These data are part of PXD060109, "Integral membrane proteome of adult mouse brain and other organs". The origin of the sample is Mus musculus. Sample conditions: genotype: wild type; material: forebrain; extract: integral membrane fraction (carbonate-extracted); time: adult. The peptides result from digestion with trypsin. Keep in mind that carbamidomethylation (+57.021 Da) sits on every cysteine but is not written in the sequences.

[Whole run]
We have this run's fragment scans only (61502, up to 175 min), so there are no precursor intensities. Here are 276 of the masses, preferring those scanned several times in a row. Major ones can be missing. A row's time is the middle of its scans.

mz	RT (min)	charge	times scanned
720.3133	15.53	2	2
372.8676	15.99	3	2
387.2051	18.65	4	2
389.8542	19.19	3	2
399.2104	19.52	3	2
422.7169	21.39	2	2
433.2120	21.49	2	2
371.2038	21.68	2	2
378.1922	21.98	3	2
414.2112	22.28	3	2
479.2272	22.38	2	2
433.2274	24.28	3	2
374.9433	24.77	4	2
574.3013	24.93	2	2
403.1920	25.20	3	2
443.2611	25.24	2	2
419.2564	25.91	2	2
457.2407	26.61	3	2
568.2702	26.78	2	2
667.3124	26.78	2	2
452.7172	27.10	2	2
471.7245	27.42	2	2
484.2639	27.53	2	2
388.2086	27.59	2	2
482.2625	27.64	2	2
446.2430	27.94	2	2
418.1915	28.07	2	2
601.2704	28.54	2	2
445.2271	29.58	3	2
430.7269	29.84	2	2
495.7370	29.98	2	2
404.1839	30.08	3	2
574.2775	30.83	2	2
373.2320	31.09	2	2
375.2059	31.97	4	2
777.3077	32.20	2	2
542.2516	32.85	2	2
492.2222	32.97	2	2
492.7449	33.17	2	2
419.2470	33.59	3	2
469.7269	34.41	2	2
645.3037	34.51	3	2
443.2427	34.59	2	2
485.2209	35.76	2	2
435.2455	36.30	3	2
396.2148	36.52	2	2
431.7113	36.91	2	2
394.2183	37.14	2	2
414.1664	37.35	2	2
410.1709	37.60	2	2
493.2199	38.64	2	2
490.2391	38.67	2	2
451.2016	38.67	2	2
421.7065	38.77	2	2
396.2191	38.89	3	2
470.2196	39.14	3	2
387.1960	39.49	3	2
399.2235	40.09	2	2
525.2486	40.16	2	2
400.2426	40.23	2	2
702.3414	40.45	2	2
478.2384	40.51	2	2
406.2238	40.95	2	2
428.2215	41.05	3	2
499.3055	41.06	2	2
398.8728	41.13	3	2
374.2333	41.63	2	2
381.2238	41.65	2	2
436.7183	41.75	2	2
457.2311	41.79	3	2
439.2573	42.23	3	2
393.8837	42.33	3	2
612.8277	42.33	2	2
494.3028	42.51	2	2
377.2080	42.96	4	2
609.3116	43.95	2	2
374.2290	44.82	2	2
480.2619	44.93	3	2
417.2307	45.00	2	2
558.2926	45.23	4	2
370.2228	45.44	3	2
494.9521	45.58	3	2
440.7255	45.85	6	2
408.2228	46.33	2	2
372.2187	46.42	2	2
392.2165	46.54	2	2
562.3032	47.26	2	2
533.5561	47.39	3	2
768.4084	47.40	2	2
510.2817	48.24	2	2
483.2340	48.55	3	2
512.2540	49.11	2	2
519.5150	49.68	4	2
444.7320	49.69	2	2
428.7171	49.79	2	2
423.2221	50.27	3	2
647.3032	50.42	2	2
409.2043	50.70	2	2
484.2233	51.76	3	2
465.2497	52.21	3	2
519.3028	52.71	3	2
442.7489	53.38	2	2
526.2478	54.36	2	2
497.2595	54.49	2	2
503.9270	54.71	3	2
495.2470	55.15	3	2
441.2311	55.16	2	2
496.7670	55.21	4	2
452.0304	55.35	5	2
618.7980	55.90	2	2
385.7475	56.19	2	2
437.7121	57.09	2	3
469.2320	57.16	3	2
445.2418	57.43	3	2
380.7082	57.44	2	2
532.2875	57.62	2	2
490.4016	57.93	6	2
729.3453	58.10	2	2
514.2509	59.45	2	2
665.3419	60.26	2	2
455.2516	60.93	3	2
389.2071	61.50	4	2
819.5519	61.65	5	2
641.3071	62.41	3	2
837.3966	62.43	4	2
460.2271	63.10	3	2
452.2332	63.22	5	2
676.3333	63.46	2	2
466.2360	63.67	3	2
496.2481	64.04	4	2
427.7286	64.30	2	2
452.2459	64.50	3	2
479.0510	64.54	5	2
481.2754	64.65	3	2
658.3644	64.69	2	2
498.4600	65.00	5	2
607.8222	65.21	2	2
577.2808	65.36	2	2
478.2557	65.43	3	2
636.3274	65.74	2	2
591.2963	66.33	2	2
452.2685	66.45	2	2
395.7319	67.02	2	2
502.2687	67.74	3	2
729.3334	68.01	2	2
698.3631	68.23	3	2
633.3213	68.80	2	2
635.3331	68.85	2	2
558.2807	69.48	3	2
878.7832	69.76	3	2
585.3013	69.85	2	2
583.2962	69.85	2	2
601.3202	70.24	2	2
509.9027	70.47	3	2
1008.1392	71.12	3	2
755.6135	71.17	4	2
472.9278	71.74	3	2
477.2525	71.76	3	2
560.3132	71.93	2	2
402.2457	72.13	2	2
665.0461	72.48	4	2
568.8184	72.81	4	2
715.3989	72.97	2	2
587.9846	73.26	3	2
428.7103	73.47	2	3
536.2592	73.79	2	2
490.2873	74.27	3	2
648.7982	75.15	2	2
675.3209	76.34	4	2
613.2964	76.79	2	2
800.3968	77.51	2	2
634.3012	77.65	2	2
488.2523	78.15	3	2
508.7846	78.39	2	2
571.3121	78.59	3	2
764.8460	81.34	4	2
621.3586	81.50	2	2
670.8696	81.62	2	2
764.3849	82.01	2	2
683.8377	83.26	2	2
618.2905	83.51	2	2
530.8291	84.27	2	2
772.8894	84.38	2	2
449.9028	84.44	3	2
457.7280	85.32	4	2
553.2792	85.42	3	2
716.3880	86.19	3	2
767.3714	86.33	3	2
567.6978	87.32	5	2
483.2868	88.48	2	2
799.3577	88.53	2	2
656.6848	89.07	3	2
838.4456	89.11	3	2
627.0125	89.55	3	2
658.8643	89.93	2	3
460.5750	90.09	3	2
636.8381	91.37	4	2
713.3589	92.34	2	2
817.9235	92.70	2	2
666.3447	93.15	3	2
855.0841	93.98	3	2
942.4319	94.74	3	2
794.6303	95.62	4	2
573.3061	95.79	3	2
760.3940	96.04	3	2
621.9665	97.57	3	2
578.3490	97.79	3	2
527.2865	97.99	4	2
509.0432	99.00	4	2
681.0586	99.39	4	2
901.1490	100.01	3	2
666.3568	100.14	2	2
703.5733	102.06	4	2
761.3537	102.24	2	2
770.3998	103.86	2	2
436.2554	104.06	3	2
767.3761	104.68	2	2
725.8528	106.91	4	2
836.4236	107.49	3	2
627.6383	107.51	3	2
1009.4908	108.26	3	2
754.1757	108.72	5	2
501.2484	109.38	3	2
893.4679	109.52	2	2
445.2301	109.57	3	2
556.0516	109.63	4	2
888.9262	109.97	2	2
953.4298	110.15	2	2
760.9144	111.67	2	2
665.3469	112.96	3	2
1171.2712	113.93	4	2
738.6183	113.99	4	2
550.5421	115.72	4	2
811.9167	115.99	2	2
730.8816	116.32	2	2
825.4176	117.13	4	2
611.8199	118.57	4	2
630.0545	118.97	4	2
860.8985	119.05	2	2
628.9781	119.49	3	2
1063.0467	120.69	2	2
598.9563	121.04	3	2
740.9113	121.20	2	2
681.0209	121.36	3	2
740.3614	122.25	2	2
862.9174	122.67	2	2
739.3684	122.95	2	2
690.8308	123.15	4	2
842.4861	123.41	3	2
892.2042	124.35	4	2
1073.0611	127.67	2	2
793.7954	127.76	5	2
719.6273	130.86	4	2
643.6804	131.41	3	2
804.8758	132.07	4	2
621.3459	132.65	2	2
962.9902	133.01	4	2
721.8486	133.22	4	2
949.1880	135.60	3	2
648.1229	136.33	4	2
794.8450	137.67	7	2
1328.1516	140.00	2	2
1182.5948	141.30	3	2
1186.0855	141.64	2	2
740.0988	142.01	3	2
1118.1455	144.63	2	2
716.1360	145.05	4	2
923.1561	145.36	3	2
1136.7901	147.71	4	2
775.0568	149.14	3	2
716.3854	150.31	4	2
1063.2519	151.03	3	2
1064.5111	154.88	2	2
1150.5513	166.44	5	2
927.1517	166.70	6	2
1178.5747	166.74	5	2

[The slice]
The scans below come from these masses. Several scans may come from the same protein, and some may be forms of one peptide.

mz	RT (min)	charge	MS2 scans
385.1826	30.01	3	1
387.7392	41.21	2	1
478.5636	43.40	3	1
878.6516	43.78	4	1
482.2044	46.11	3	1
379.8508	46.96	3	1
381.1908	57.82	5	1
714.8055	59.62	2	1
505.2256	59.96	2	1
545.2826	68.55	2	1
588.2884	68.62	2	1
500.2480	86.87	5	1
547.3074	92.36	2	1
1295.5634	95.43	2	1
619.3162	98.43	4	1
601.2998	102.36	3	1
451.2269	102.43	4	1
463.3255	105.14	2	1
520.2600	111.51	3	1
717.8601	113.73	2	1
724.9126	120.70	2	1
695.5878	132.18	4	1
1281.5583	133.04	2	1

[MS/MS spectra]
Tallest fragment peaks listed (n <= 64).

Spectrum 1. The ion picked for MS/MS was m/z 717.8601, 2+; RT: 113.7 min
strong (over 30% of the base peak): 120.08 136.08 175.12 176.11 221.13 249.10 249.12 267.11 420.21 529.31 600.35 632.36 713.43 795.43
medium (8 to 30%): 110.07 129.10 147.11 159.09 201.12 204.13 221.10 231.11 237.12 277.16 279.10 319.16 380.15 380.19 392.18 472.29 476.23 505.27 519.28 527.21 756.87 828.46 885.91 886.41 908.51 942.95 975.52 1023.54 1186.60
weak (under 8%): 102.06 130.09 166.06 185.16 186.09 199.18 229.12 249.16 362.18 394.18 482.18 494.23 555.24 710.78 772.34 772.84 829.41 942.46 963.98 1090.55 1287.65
Matched peaks: 147.11 y1+ +K, 204.13 y2+ +G, 319.16 y3+ +N[Deamidated], 420.21 y4+ +T, 519.28 y5+ +V, 632.36 y6+ +L, 795.43 y7+ +Y, 908.51 y8+ +L, 1023.54 y9+ +D, 1186.60 y10+ +Y, 1287.65 y11+ +T, 249.12 b2+ +FT, 527.21 b4+ +YD, 129.10 y1-H2O+, 130.09 y1-NH3+, 231.11 b2-H2O+, 394.18 b3-H2O+, 221.13 a2+, 201.12 int(VT), 229.12 int(DL), 249.16 int(LY-CO), 277.16 int(LY), 279.10 int(YD), 380.15 int(TYD), 392.18 int(YDL), 505.27 int(DLYL), 555.24 int(YDLY), 120.08 Imm-F, 136.08 Imm-Y
Sequences that fit:
1. FTYDLYLVTN[Deamidated]GK, probability 99%
Protein: Glutamate receptor ionotropic, NMDA 2B (Grin2b, Q01097) (or a close relative)

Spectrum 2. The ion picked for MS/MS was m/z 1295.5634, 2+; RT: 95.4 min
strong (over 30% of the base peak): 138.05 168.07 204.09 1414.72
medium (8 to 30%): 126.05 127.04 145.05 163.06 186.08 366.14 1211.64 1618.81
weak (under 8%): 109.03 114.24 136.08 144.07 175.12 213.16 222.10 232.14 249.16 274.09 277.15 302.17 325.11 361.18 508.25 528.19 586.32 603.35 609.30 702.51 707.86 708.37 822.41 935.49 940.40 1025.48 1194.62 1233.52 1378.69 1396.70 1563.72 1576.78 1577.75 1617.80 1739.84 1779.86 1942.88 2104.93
Matched peaks: 175.12 y1+ +R, 232.14 y2+ +G, 361.18 y3+ +E, 508.25 y4+ +F, 609.30 y5+ +T, 708.37 y6+ +V, 822.41 y7+ +N, 935.49 y8+ +I, 277.15 b2+ +YL, 603.35 b5+ +INV, 586.32 b5-NH3+, 249.16 a2+, 138.05 HexNAc fragment, 144.07 HexNAc fragment, 168.07 HexNAc-2H2O, 186.08 HexNAc-H2O, 204.09 HexNAc, 366.14 HexHexNAc, 528.19 Hex2HexNAc, 707.86 Y1++, 1211.64 Y0+, 1414.72 Y1+, 1617.80 Y2+, 1779.86 Y3+, 136.08 Imm-Y, 1618.81 Y2+ 13C
Sequences that fit:
1. YLIN[Glycan:HexNAc2Hex6]VTFEGR, probability 90%
Protein: Glutamate receptor ionotropic, NMDA 2B (Grin2b, Q01097)

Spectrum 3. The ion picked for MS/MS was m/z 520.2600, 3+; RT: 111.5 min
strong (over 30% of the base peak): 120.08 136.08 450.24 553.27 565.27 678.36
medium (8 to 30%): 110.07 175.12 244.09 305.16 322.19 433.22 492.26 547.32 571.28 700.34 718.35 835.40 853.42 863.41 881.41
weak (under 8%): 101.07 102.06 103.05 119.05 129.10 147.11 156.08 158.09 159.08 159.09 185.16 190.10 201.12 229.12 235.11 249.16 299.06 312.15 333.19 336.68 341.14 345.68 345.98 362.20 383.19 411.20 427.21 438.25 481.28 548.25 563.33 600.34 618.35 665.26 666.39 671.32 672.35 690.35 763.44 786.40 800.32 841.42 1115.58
Matched peaks: 175.12 y1+ +R, 322.19 y2+ +F, 450.24 y3+ +Q, 565.27 y4+ +D, 678.36 y5+ +L, 841.42 y6+ +Y, 571.28 b5+, 718.35 b6+ +F, 881.41 b7+ +Y, 158.09 y1-NH3+, 305.16 y2-NH3+, 433.22 y3-NH3+, 548.25 y4-NH3+, 438.25 b4-H2O+, 553.27 b5-H2O+, 700.34 b6-H2O+, 863.41 b7-H2O+, 102.06 a1+, 159.08 a2+, 690.35 a6+, 853.42 a7+, 201.12 int(LD-CO), 229.12 int(LD), 244.09 int(DQ), 101.07 Imm-Q, 120.08 Imm-F, 136.08 Imm-Y
Sequences that fit:
1. EGLRDFYLDQFR, probability 99%
Protein: Glutamate receptor ionotropic, NMDA 2B (Grin2b, Q01097)

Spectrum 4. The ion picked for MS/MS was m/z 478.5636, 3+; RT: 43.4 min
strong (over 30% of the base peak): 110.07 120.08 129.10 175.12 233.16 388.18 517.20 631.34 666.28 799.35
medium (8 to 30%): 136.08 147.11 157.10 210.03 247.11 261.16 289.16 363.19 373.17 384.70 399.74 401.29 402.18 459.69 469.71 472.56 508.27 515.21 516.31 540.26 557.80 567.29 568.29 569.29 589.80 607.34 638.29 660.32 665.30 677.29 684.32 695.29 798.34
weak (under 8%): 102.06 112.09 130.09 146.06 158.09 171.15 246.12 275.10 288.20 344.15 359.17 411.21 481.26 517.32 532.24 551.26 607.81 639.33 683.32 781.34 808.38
Matched peaks: 175.12 y1+ +R, 288.20 y2+ +I, 401.29 y3+ +L, 516.31 y4+ +D, 631.34 y5+ +D, 384.70 y6++ +H, 411.21 y10+++, 359.17 b3+ +SDR, 666.28 b6+ +YSG, 402.18 b7++ +H, 459.69 b8++ +D, 517.20 b9++ +D, 158.09 y1-NH3+, 638.29 a6+, 472.56 p-H2O+++, 344.15 int(DDL), 110.07 Imm-H, 112.09 Imm-R-NH3, 136.08 Imm-Y
Sequences that fit:
1. SDRYSGHDDLIR, probability 99%
Protein: Glutamate receptor ionotropic, NMDA 2B (Grin2b, Q01097)

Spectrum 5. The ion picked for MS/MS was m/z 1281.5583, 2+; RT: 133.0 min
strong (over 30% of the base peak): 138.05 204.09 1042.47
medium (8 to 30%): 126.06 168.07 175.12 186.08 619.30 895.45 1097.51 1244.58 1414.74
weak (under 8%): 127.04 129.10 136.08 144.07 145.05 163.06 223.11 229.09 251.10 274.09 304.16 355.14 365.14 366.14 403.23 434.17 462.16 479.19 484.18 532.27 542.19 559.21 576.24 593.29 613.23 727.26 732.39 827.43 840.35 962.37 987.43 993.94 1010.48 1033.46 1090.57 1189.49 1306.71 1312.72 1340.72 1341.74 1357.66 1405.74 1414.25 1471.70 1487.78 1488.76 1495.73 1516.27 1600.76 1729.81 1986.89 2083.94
Matched peaks: 175.12 y1+ +R, 304.16 y2+ +E, 403.23 y3+ +V, 532.27 y4+ +E, 619.30 y5+ +S, 732.39 y6+ +I, 895.45 y7+ +Y, 1010.48 y8+ +D, 1097.51 y9+ +S, 1244.58 y10+ +F, 1357.66 y11+ +L, 1471.70 y12+ +N, 1600.76 y13+ +E, 1729.81 y14+ +E, 1986.89 y16+ +PC, 993.94 y16++, 2083.94 y17+ +P, 1042.47 y17++, 251.10 b2+ +SY, 365.14 b3+ +N, 479.19 b4+ +N, 576.24 b5+ +P, 962.37 b8+ +PCE, 1033.46 y17-H2O++, 462.16 b4-NH3+, 559.21 b5-NH3+, 223.11 a2+, 229.09 int(NN), 355.14 int(PPC), 484.18 int(PPCE), 613.23 int(PPCEE), 136.08 Imm-Y
Sequences that fit:
1. SYNNPPCEENLFSDYISEVER, probability 99%
Protein: Glutamate receptor ionotropic, NMDA 2B (Grin2b, Q01097)

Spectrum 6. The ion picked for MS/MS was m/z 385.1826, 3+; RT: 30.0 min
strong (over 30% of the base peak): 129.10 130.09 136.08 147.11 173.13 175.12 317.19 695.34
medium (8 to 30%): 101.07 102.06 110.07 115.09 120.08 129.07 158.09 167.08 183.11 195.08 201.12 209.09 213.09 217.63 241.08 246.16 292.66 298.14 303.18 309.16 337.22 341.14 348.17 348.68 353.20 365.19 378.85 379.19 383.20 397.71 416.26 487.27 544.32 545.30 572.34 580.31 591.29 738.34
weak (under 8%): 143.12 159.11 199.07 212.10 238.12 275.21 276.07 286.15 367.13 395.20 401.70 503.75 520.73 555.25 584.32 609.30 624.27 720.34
Matched peaks: 147.11 y1+ +K, 383.20 y6++, 520.73 y8++ +CD, 129.10 y1-H2O+, 130.09 y1-NH3+, 487.27 y4-H2O+
Sequences that fit:
1. ICDLM[Oxidation]SDRK, probability 60%
2. none of these, probability 40%
Protein: Glutamate receptor ionotropic, NMDA 2B (Grin2b, Q01097), if the peptide is right

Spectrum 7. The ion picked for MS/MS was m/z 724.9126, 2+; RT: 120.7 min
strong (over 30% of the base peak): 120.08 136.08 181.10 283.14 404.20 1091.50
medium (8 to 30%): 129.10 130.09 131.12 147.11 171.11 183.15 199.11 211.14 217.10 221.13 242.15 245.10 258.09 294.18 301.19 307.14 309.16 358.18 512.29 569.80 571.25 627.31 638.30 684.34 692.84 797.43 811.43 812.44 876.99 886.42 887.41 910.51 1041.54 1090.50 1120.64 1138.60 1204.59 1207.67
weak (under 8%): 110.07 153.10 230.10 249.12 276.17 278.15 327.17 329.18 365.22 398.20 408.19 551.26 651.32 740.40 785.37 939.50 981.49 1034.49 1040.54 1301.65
Matched peaks: 147.11 y1+ +K, 408.19 y3+ +CT, 571.25 y4+ +Y, 684.34 y5+ +L, 797.43 y6+ +L, 910.51 y7+ +I, 1120.64 y9+ +PI, 1207.67 y10+ +S, 242.15 b2+ +LQ, 329.18 b3+ +S, 129.10 y1-H2O+, 130.09 y1-NH3+, 301.19 a3+, 136.08 Imm-Y
Sequences that fit:
1. LQSPIILLYCTK, probability 98%
Protein: Glutamate receptor ionotropic, NMDA 2B (Grin2b, Q01097)
Looks chimeric with: M[Oxidation]PLGFTFSFPCK [z=2] - 245.10 b2+, 307.14 y2+, 358.18 b3+, 404.20 y3+, 551.26 y4+, 638.30 y5+, 785.37 y6+, 886.42 y7+, 1090.50 y9+

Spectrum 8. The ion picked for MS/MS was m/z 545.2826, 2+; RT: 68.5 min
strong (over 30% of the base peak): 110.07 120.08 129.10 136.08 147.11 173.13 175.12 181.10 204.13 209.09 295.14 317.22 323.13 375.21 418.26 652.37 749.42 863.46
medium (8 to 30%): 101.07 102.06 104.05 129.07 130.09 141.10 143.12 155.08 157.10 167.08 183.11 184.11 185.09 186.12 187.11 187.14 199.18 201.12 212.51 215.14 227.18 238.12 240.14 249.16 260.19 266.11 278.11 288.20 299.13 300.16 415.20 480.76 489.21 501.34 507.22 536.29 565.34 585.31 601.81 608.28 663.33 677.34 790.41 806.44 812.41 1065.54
Matched peaks: 147.11 y1+ +K, 204.13 y2+ +G, 317.22 y3+ +I, 418.26 y4+ +T, 565.34 y5+ +F, 652.37 y6+ +S, 749.42 y7+ +P, 375.21 y7++, 806.44 y8+ +G, 863.46 y9+ +G, 480.76 y10++ +P, 129.10 y1-H2O+, 130.09 y1-NH3+, 186.12 y2-H2O+, 187.11 y2-NH3+, 209.09 b2-H2O+, 266.11 b3-H2O+, 323.13 b4-H2O+, 507.22 b6-H2O+, 102.06 a1+, 155.08 int(PG), 157.10 int(PS-CO), 167.08 int(PS-H2O), 185.09 int(PS), 187.14 int(TI-CO), 215.14 int(TI), 299.13 int(GGPS), 120.08 Imm-F
Sequences that fit:
1. EPGGPSFTIGK, probability 99%
Protein: Glutamate receptor ionotropic, NMDA 2B (Grin2b, Q01097)

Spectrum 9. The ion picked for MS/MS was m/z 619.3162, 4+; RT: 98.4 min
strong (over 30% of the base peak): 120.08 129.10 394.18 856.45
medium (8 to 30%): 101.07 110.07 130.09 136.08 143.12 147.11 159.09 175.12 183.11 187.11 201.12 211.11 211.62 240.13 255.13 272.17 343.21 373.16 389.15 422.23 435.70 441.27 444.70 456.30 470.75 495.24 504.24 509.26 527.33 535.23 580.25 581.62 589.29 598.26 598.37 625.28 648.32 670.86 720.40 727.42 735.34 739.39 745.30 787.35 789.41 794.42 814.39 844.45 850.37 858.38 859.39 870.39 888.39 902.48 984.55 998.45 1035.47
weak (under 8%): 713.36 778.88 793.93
Matched peaks: 175.12 y1+ +R, 272.17 y2+ +P, 343.21 y3+ +A, 456.30 y4+ +L, 527.33 y5+ +A, 598.37 y6+ +A, 727.42 y7+ +E, 856.45 y8+ +E, 984.55 y9+ +K, 670.86 y12++ +DLQ, 720.40 y13++ +V, 793.93 y14++ +F, 844.45 y15++ +T, 422.23 b3+ +RQH, 211.62 b3++, 509.26 b4+ +S, 255.13 b4++, 787.35 b6+ +YD, 394.18 b6++, 888.39 b7+ +T, 444.70 b7++, 1035.47 b8+ +F, 625.28 b10++ +VD, 870.39 b7-H2O+, 435.70 b7-H2O++, 101.07 Imm-Q, 110.07 Imm-H, 120.08 Imm-F, 136.08 Imm-Y
Sequences that fit:
1. RQHSYDTFVDLQKEEAALAPR, probability 99%
Protein: Glutamate receptor ionotropic, NMDA 2B (Grin2b, Q01097)
Looks chimeric with: MHESLM[Oxidation]LFDSICNNK [z=3] - 147.11 y1+, 535.23 y4+, 598.26 b5+, 648.32 y5+, 735.34 y6+, 745.30 b6+, 850.37 y7+, 858.38 b7+

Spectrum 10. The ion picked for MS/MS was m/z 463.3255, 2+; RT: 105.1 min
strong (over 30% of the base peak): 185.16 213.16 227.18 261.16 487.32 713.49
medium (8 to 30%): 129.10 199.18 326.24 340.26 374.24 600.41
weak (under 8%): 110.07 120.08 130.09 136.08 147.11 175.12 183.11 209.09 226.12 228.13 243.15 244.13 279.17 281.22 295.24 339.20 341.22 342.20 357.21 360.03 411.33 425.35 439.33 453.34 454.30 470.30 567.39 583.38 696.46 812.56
Matched peaks: 147.11 y1+ +K, 261.16 y2+ +N, 374.24 y3+ +L, 487.32 y4+ +L, 600.41 y5+ +I, 713.49 y6+ +I, 812.56 y7+ +V, 213.16 b2+ +LV, 326.24 b3+ +I, 439.33 b4+ +I, 129.10 y1-H2O+, 130.09 y1-NH3+, 243.15 y2-H2O+, 244.13 y2-NH3+, 357.21 y3-NH3+, 470.30 y4-NH3+, 583.38 y5-NH3+, 696.46 y6-NH3+, 185.16 a2+, 411.33 a4+, 199.18 int(II-CO), 227.18 int(II), 228.13 int(LN), 340.26 int(IIL), 341.22 int(LLN), 453.34 int(IILL), 454.30 int(ILLN)
Sequences that fit:
1. LVIILLNK, probability 99%
Protein: Glutamate receptor ionotropic, NMDA 2B (Grin2b, Q01097)

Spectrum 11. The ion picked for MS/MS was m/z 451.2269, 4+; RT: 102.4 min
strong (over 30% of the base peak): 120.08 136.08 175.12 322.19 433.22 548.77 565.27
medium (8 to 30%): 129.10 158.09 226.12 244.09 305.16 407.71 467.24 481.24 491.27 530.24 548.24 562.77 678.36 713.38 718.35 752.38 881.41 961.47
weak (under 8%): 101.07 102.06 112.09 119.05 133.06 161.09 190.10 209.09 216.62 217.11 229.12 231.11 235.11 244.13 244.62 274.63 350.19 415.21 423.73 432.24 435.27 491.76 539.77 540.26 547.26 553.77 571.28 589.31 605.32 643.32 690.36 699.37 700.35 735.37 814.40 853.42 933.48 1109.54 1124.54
Relative to scan 3, the neutral mass is about 243.12 Da heavier. Recurring here: that scan's y1+, y2+, y4+ and y5+. Moved by the same mass: that scan's b5+ to 814.40 (b7+ here), b6+ to 961.47 (b8+ here), b7+ to 1124.54 (b9+ here).
Matched peaks: 175.12 y1+ +R, 322.19 y2+ +F, 565.27 y4+ +DQ, 678.36 y5+ +L, 244.13 b2+ +DK, 699.37 b6+, 350.19 b6++, 814.40 b7+ +D, 407.71 b7++, 961.47 b8+ +F, 481.24 b8++, 1124.54 b9+ +Y, 562.77 b9++, 158.09 y1-NH3+, 305.16 y2-NH3+, 432.24 y3-H2O+, 433.22 y3-NH3+, 217.11 y3-NH3++, 547.26 y4-H2O+, 548.24 y4-NH3+, 274.63 y4-NH3++, 226.12 b2-H2O+, 553.77 b9-H2O++, 933.48 a8+, 229.12 int(LD), 244.09 int(DQ), 101.07 Imm-Q, 102.06 Imm-E, 112.09 Imm-R-NH3, 120.08 Imm-F, 136.08 Imm-Y
Sequences that fit:
1. DKEGLRDFYLDQFR, probability 98%
Protein: Glutamate receptor ionotropic, NMDA 2B (Grin2b, Q01097)

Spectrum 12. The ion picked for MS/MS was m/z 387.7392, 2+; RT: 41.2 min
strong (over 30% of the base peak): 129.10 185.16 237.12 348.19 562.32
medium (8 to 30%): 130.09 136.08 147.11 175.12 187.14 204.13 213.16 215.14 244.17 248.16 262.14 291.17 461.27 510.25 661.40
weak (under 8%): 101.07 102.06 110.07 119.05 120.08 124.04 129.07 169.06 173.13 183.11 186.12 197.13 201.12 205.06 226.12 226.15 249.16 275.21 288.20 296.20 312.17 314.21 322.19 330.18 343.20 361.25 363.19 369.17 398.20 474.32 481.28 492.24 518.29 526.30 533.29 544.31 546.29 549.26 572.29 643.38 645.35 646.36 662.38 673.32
Matched peaks: 147.11 y1+ +K, 204.13 y2+ +G, 291.17 y3+ +S, 348.19 y4+ +G, 461.27 y5+ +I, 562.32 y6+ +T, 213.16 b2+ +LV, 314.21 b3+ +T, 129.10 y1-H2O+, 130.09 y1-NH3+, 186.12 y2-H2O+, 330.18 y4-H2O+, 544.31 y6-H2O+, 643.38 y7-H2O+, 322.19 y7-H2O++, 296.20 b3-H2O+, 185.16 a2+, 173.13 int(VT-CO), 183.11 int(VT-H2O), 187.14 int(TI-CO), 197.13 int(TI-H2O), 201.12 int(VT), 215.14 int(TI)
Sequences that fit:
1. LVTIGSGK, probability 99%
Protein: Glutamate receptor ionotropic, NMDA 2B (Grin2b, Q01097) (or a close relative)

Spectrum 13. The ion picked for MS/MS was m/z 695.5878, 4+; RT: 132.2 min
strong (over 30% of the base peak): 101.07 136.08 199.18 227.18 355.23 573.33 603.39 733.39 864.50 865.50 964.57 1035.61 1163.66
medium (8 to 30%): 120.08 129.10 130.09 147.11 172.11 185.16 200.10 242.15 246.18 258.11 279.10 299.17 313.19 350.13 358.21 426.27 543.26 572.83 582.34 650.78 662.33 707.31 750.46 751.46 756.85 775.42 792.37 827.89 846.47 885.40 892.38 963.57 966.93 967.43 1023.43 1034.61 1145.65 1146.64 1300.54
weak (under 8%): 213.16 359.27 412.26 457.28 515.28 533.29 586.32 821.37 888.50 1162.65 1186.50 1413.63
Matched peaks: 147.11 y1+ +K, 821.37 y7+, 892.38 y8+ +A, 1023.43 y9+ +M, 1186.50 y10+ +Y, 1300.54 y11+ +N, 650.78 y11++, 1413.63 y12+ +L, 707.31 y12++, 756.85 y13++ +V, 792.37 y14++ +A, 827.89 y15++ +A, 885.40 y16++ +D, 966.93 y17++ +Y, 515.28 b5+, 586.32 b6+ +A, 733.39 b7+ +F, 846.47 b8+ +I, 129.10 y1-H2O+, 130.09 y1-NH3+, 242.15 int(AAV), 258.11 int(DAA), 350.13 int(YDA), 355.23 int(AAVL), 120.08 Imm-F, 136.08 Imm-Y, 967.43 y17++ 13C
Sequences that fit:
1. TGKLDAFIYDAAVLNYMAGRDEGCK at M+1, probability 99%
Protein: Glutamate receptor ionotropic, NMDA 2B (Grin2b, Q01097)

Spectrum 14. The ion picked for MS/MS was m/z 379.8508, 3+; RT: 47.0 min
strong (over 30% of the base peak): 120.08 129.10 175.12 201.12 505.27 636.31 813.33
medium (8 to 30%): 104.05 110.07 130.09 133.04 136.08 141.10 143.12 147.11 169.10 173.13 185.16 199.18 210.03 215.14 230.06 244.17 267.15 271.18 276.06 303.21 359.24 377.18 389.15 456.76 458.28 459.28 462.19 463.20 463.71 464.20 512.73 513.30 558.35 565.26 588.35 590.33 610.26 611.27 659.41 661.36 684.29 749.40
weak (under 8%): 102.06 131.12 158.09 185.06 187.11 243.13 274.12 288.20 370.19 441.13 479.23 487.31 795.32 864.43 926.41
Matched peaks: 147.11 y1+ +K, 303.21 y2+ +R, 505.27 y4+ +SD, 636.31 y5+ +M, 749.40 y6+ +L, 512.73 y8++ +CD, 274.12 b2+ +IC, 389.15 b3+ +D, 129.10 y1-H2O+, 130.09 y1-NH3+, 104.05 Imm-M, 133.04 Imm-C(cam)
Sequences that fit:
1. ICDLMSDRK, probability 99%
Protein: Glutamate receptor ionotropic, NMDA 2B (Grin2b, Q01097)

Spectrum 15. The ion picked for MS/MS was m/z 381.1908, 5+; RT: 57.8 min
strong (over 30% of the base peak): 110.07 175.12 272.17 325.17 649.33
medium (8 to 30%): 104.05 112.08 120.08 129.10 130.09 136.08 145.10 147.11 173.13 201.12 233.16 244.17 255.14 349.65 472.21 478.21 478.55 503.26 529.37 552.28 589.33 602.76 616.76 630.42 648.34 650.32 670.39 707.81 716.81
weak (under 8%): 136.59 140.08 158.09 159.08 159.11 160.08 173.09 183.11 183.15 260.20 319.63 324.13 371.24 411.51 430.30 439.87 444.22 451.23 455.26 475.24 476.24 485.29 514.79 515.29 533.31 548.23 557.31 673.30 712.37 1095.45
Matched peaks: 175.12 y1+ +R, 272.17 y2+ +P, 136.59 y2++, 371.24 y3+ +V, 324.13 b3+ +DAH, 1095.45 b9+, 548.23 b9++, 616.76 b10++ +H, 411.51 b10+++, 673.30 b11++ +L, 716.81 b12++ +S, 478.21 b12+++, 158.09 y1-NH3+, 255.14 y2-NH3+, 707.81 b12-H2O++, 159.08 a2+, 475.24 int(HHLS), 110.07 Imm-H, 120.08 Imm-F, 478.55 b12+++ 13C
Sequences that fit:
1. DAHEKDDFHHLSVVPR, probability 99%
Protein: Glutamate receptor ionotropic, NMDA 2B (Grin2b, Q01097)

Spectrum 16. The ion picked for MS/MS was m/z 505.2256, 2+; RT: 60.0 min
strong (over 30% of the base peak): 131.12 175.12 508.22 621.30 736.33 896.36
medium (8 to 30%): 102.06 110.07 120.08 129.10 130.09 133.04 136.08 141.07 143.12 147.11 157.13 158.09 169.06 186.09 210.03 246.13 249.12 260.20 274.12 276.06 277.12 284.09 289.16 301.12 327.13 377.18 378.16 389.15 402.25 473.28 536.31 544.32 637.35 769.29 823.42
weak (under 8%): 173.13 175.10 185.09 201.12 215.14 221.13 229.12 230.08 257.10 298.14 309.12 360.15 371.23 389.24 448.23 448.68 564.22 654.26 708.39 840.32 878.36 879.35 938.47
Relative to scan 14, the neutral mass is about 128.09 Da lighter. The peaks in common include scan 14's b2+ and b3+. Moved by the same mass, divided by the ion's charge: that scan's y2+ to 175.12 (y1+ here), y4+ to 377.18 (y3+ here), y5+ to 508.22 (y4+ here), y6+ to 621.30 (y5+ here), y8++ to 448.68 (y7++ here).
Matched peaks: 175.12 y1+ +R, 377.18 y3+ +SD, 508.22 y4+ +M, 621.30 y5+ +L, 736.33 y6+ +D, 896.36 y7+ +C, 448.68 y7++, 274.12 b2+ +IC, 389.15 b3+ +D, 158.09 y1-NH3+, 360.15 y3-NH3+, 878.36 y7-H2O+, 246.13 a2+, 201.12 int(DL-CO), 229.12 int(DL), 276.06 int(CD), 133.04 Imm-C(cam)
Sequences that fit:
1. ICDLMSDR, probability 99%
Protein: Glutamate receptor ionotropic, NMDA 2B (Grin2b, Q01097)

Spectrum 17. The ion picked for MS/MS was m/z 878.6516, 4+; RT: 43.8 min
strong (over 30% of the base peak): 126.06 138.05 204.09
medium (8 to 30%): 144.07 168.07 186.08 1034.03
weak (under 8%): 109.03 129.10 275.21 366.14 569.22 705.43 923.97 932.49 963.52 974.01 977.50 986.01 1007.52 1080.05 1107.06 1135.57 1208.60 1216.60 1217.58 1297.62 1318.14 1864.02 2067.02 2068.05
Matched peaks: 275.21 y2+ +KK, 705.43 y6+, 963.52 y8+ +EE, 129.10 y1-H2O+, 138.05 HexNAc fragment, 144.07 HexNAc fragment, 168.07 HexNAc-2H2O, 186.08 HexNAc-H2O, 204.09 HexNAc, 366.14 HexHexNAc, 932.49 Y0++, 1034.03 Y1++, 1107.06 Y1+Fuc++, 1135.57 Y2++, 1208.60 Y2+Fuc++, 1216.60 Y3++, 1297.62 Y4++, 2067.02 Y1+
Sequences that fit:
1. IISEN[Glycan:HexNAc5Hex3Fuc1]KTDEEPGYIKK, probability 90%
Protein: Glutamate receptor ionotropic, NMDA 2B (Grin2b, Q01097)

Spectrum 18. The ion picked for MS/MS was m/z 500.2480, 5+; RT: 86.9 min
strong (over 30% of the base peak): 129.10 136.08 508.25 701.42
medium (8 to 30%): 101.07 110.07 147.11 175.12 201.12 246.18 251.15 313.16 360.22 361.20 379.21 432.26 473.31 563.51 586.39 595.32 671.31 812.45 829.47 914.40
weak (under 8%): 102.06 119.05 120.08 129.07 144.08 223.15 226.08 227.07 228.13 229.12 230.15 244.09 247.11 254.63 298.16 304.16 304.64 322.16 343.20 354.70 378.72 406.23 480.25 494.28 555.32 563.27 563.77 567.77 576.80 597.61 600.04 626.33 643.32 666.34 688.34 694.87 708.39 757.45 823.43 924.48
Matched peaks: 175.12 y1+ +R, 304.16 y2+ +E, 432.26 y3+ +K, 595.32 y4+ +Y, 298.16 y4++, 708.39 y5+ +I, 354.70 y5++, 823.43 y6+ +D, 924.48 y7+ +T, 576.80 y9++ +DL, 626.33 y10++ +V, 694.87 y11++ +H, 230.15 b2+ +TK, 102.06 Imm-E, 110.07 Imm-H, 136.08 Imm-Y
Sequences that fit:
1. TKENSPHWEHVDLTDIYKER, probability 99%
Protein: Glutamate receptor ionotropic, NMDA 2B (Grin2b, Q01097)

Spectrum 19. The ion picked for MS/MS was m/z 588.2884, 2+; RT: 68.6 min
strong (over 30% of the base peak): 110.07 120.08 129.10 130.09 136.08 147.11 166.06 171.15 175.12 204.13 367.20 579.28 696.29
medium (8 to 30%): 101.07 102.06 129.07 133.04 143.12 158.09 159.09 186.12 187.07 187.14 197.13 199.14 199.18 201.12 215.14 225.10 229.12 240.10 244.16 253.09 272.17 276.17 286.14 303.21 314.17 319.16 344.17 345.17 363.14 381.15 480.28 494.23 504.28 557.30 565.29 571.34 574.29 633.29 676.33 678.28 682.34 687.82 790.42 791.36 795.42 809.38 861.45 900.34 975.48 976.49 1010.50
Matched peaks: 147.11 y1+ +K, 204.13 y2+ +G, 367.20 y3+ +Y, 480.28 y4+ +L, 682.34 y6+ +SD, 795.42 y7+ +L, 1010.50 y9+ +SQ, 166.06 b1+ +[Formyl]-H, 253.09 b2+ +S, 381.15 b3+ +Q, 494.23 b4+ +L, 696.29 b6+ +SD, 809.38 b7+ +L, 129.10 y1-H2O+, 130.09 y1-NH3+, 186.12 y2-H2O+, 363.14 b3-H2O+, 678.28 b6-H2O+, 791.36 b7-H2O+, 225.10 a2+, 579.28 p-H2O++, 201.12 int(LS), 229.12 int(DL), 101.07 Imm-Q, 110.07 Imm-H, 136.08 Imm-Y
Sequences that fit:
1. [Formyl]-HSQLSDLYGK, probability 85%
2. none of these, probability 15%
Protein: Glutamate receptor ionotropic, NMDA 2B (Grin2b, Q01097)

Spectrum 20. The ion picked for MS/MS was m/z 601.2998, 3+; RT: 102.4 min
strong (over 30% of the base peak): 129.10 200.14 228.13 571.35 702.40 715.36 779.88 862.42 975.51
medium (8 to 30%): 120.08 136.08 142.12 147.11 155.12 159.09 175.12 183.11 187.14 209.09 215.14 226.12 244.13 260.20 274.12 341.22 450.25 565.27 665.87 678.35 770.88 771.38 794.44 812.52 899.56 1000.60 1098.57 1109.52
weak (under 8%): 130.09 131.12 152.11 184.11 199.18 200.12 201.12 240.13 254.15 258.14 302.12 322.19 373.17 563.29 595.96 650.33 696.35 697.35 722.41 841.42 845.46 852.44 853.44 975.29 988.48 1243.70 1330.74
The same neutral mass as scan 11, in a different charge state and at about the same time. Recurring here: scan 11's b2+, y1+, y2+, y4+ and y5+.
Matched peaks: 175.12 y1+ +R, 322.19 y2+ +F, 450.25 y3+ +Q, 565.27 y4+ +D, 678.35 y5+ +L, 841.42 y6+ +Y, 988.48 y7+ +F, 715.36 y11++, 779.88 y12++ +E, 244.13 b2+ +DK, 373.17 b3+ +E, 770.88 y12-H2O++, 771.38 y12-NH3++, 226.12 b2-H2O+, 120.08 Imm-F, 136.08 Imm-Y
Sequences that fit:
1. DKEGLRDFYLDQFR, probability 99%
Protein: Glutamate receptor ionotropic, NMDA 2B (Grin2b, Q01097)
Looks chimeric with: LTGSLSGWTSPKDVILK [z=3] - 147.11 y1+, 215.14 b2+, 260.20 y2+, 812.52 y7+, 899.56 y8+, 1000.60 y9+, 1243.70 y11+, 1330.74 y12+

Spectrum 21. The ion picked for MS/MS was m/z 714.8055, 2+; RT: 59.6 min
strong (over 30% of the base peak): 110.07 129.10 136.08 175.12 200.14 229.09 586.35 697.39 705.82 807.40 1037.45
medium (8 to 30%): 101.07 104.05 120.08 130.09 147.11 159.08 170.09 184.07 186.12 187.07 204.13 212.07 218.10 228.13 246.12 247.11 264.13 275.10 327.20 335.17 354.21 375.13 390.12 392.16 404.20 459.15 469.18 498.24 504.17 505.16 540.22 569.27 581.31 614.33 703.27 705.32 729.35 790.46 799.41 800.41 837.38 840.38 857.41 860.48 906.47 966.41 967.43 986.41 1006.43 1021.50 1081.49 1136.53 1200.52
Matched peaks: 147.11 y1+ +K, 204.13 y2+ +G, 335.17 y3+ +M, 498.24 y4+ +Y, 569.27 y5+ +A, 837.38 y7+ +MH, 966.41 y8+ +E, 1037.45 y9+ +A, 1200.52 y10+ +Y, 229.09 b2+ +NN, 392.16 b3+ +Y, 129.10 y1-H2O+, 130.09 y1-NH3+, 186.12 y2-H2O+, 212.07 b2-NH3+, 375.13 b3-NH3+, 469.18 int(AEMH), 104.05 Imm-M, 110.07 Imm-H, 136.08 Imm-Y
Sequences that fit:
1. NNYAEMHAYMGK, probability 99%
Protein: Glutamate receptor ionotropic, NMDA 2B (Grin2b, Q01097)

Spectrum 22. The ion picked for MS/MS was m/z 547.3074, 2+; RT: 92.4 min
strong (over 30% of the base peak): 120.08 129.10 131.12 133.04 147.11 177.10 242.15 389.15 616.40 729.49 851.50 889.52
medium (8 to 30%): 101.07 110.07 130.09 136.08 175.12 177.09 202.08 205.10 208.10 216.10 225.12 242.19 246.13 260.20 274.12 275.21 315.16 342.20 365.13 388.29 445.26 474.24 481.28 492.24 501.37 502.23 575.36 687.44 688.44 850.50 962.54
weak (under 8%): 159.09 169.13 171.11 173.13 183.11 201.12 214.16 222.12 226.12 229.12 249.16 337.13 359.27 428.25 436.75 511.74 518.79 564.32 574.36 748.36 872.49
Matched peaks: 147.11 y1+ +K, 275.21 y2+ +K, 388.29 y3+ +L, 501.37 y4+ +I, 616.40 y5+ +D, 729.49 y6+ +I, 889.52 y7+ +C, 445.26 y7++, 518.79 y8++ +F, 205.10 b2+ +GF, 365.13 b3+ +C, 129.10 y1-H2O+, 130.09 y1-NH3+, 872.49 y7-NH3+, 436.75 y7-NH3++, 177.10 a2+, 337.13 a3+, 201.12 int(ID-CO), 229.12 int(ID), 242.19 int(LK), 246.13 int(CI-CO), 274.12 int(CI), 342.20 int(IDI), 389.15 int(CID), 502.23 int(CIDI), 120.08 Imm-F, 133.04 Imm-C(cam)
Sequences that fit:
1. GFCIDILKK, probability 99%
Protein: Glutamate receptor ionotropic, NMDA 2B (Grin2b, Q01097) (or a close relative)

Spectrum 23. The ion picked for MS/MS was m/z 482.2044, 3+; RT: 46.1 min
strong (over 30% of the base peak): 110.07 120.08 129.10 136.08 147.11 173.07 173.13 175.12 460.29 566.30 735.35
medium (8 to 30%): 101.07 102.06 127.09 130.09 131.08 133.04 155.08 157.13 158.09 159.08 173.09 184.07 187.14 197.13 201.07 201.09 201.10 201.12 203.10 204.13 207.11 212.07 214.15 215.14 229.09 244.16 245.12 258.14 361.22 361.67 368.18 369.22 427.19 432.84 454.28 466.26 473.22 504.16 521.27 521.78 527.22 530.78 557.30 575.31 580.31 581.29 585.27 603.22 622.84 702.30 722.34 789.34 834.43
Against scan 21, the neutral mass is about 15.99 Da heavier. Recurring here: scan 21's b2+, y1+ and y2+. Moved by the same mass: scan 21's y5+ to 585.27.
Matched peaks: 147.11 y1+ +K, 204.13 y2+ +G, 585.27 y5+ +AYM[Oxidation], 361.67 y6++ +H, 427.19 y7++ +M, 527.22 y9++ +AE, 229.09 b2+ +NN, 129.10 y1-H2O+, 130.09 y1-NH3+, 521.27 y5-CH4SO+, 212.07 b2-NH3+, 102.06 Imm-E, 110.07 Imm-H, 136.08 Imm-Y
Sequences that fit:
1. NNYAEMHAYM[Oxidation]GK, probability 99%
Protein: Glutamate receptor ionotropic, NMDA 2B (Grin2b, Q01097)

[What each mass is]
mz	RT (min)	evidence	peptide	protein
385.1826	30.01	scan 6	ICDLM[Oxidation]SDRK (uncertain)	Grin2b, if the peptide is right
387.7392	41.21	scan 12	LVTIGSGK	Grin2b (or a close relative)
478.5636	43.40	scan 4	SDRYSGHDDLIR	Grin2b
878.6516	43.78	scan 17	IISEN[Glycan:HexNAc5Hex3Fuc1]KTDEEPGYIKK	Grin2b
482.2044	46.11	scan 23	NNYAEMHAYM[Oxidation]GK	Grin2b
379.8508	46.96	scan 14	ICDLMSDRK	Grin2b
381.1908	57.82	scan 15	DAHEKDDFHHLSVVPR	Grin2b
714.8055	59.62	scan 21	NNYAEMHAYMGK	Grin2b
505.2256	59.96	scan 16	ICDLMSDR	Grin2b
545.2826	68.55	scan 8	EPGGPSFTIGK	Grin2b
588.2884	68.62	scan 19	[Formyl]-HSQLSDLYGK	Grin2b
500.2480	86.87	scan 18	TKENSPHWEHVDLTDIYKER	Grin2b
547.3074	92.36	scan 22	GFCIDILKK	Grin2b (or a close relative)
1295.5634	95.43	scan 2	YLIN[Glycan:HexNAc2Hex6]VTFEGR	Grin2b
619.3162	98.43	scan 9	RQHSYDTFVDLQKEEAALAPR	Grin2b
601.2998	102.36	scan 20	DKEGLRDFYLDQFR	Grin2b
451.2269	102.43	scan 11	DKEGLRDFYLDQFR	Grin2b
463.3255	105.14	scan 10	LVIILLNK	Grin2b
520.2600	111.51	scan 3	EGLRDFYLDQFR	Grin2b
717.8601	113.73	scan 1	FTYDLYLVTN[Deamidated]GK	Grin2b (or a close relative)
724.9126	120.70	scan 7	LQSPIILLYCTK	Grin2b
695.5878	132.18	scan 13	TGKLDAFIYDAAVLNYMAGRDEGCK at M+1	Grin2b
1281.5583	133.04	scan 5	SYNNPPCEENLFSDYISEVER	Grin2b

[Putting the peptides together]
- Scans 1, 2, 3, 4, 5, 7, 8, 9, 10, 11, 12, 13, 14, 15, 16, 17, 18, 19, 20, 21, 22 and 23: 20 peptides of Glutamate receptor ionotropic, NMDA 2B (Grin2b, Q01097). These scans cover residues 52-67, 85-93, 223-234, 338-347, 362-369, 440-455, 459-467, 474-485, 594-604, 697-708, 723-755, 948-968, 1032-1041, 1046-1057, 1125-1158 and 1300-1320 of its 1482 residues. 3 of the peptides could also come from a close relative. Scan 6 may belong here too.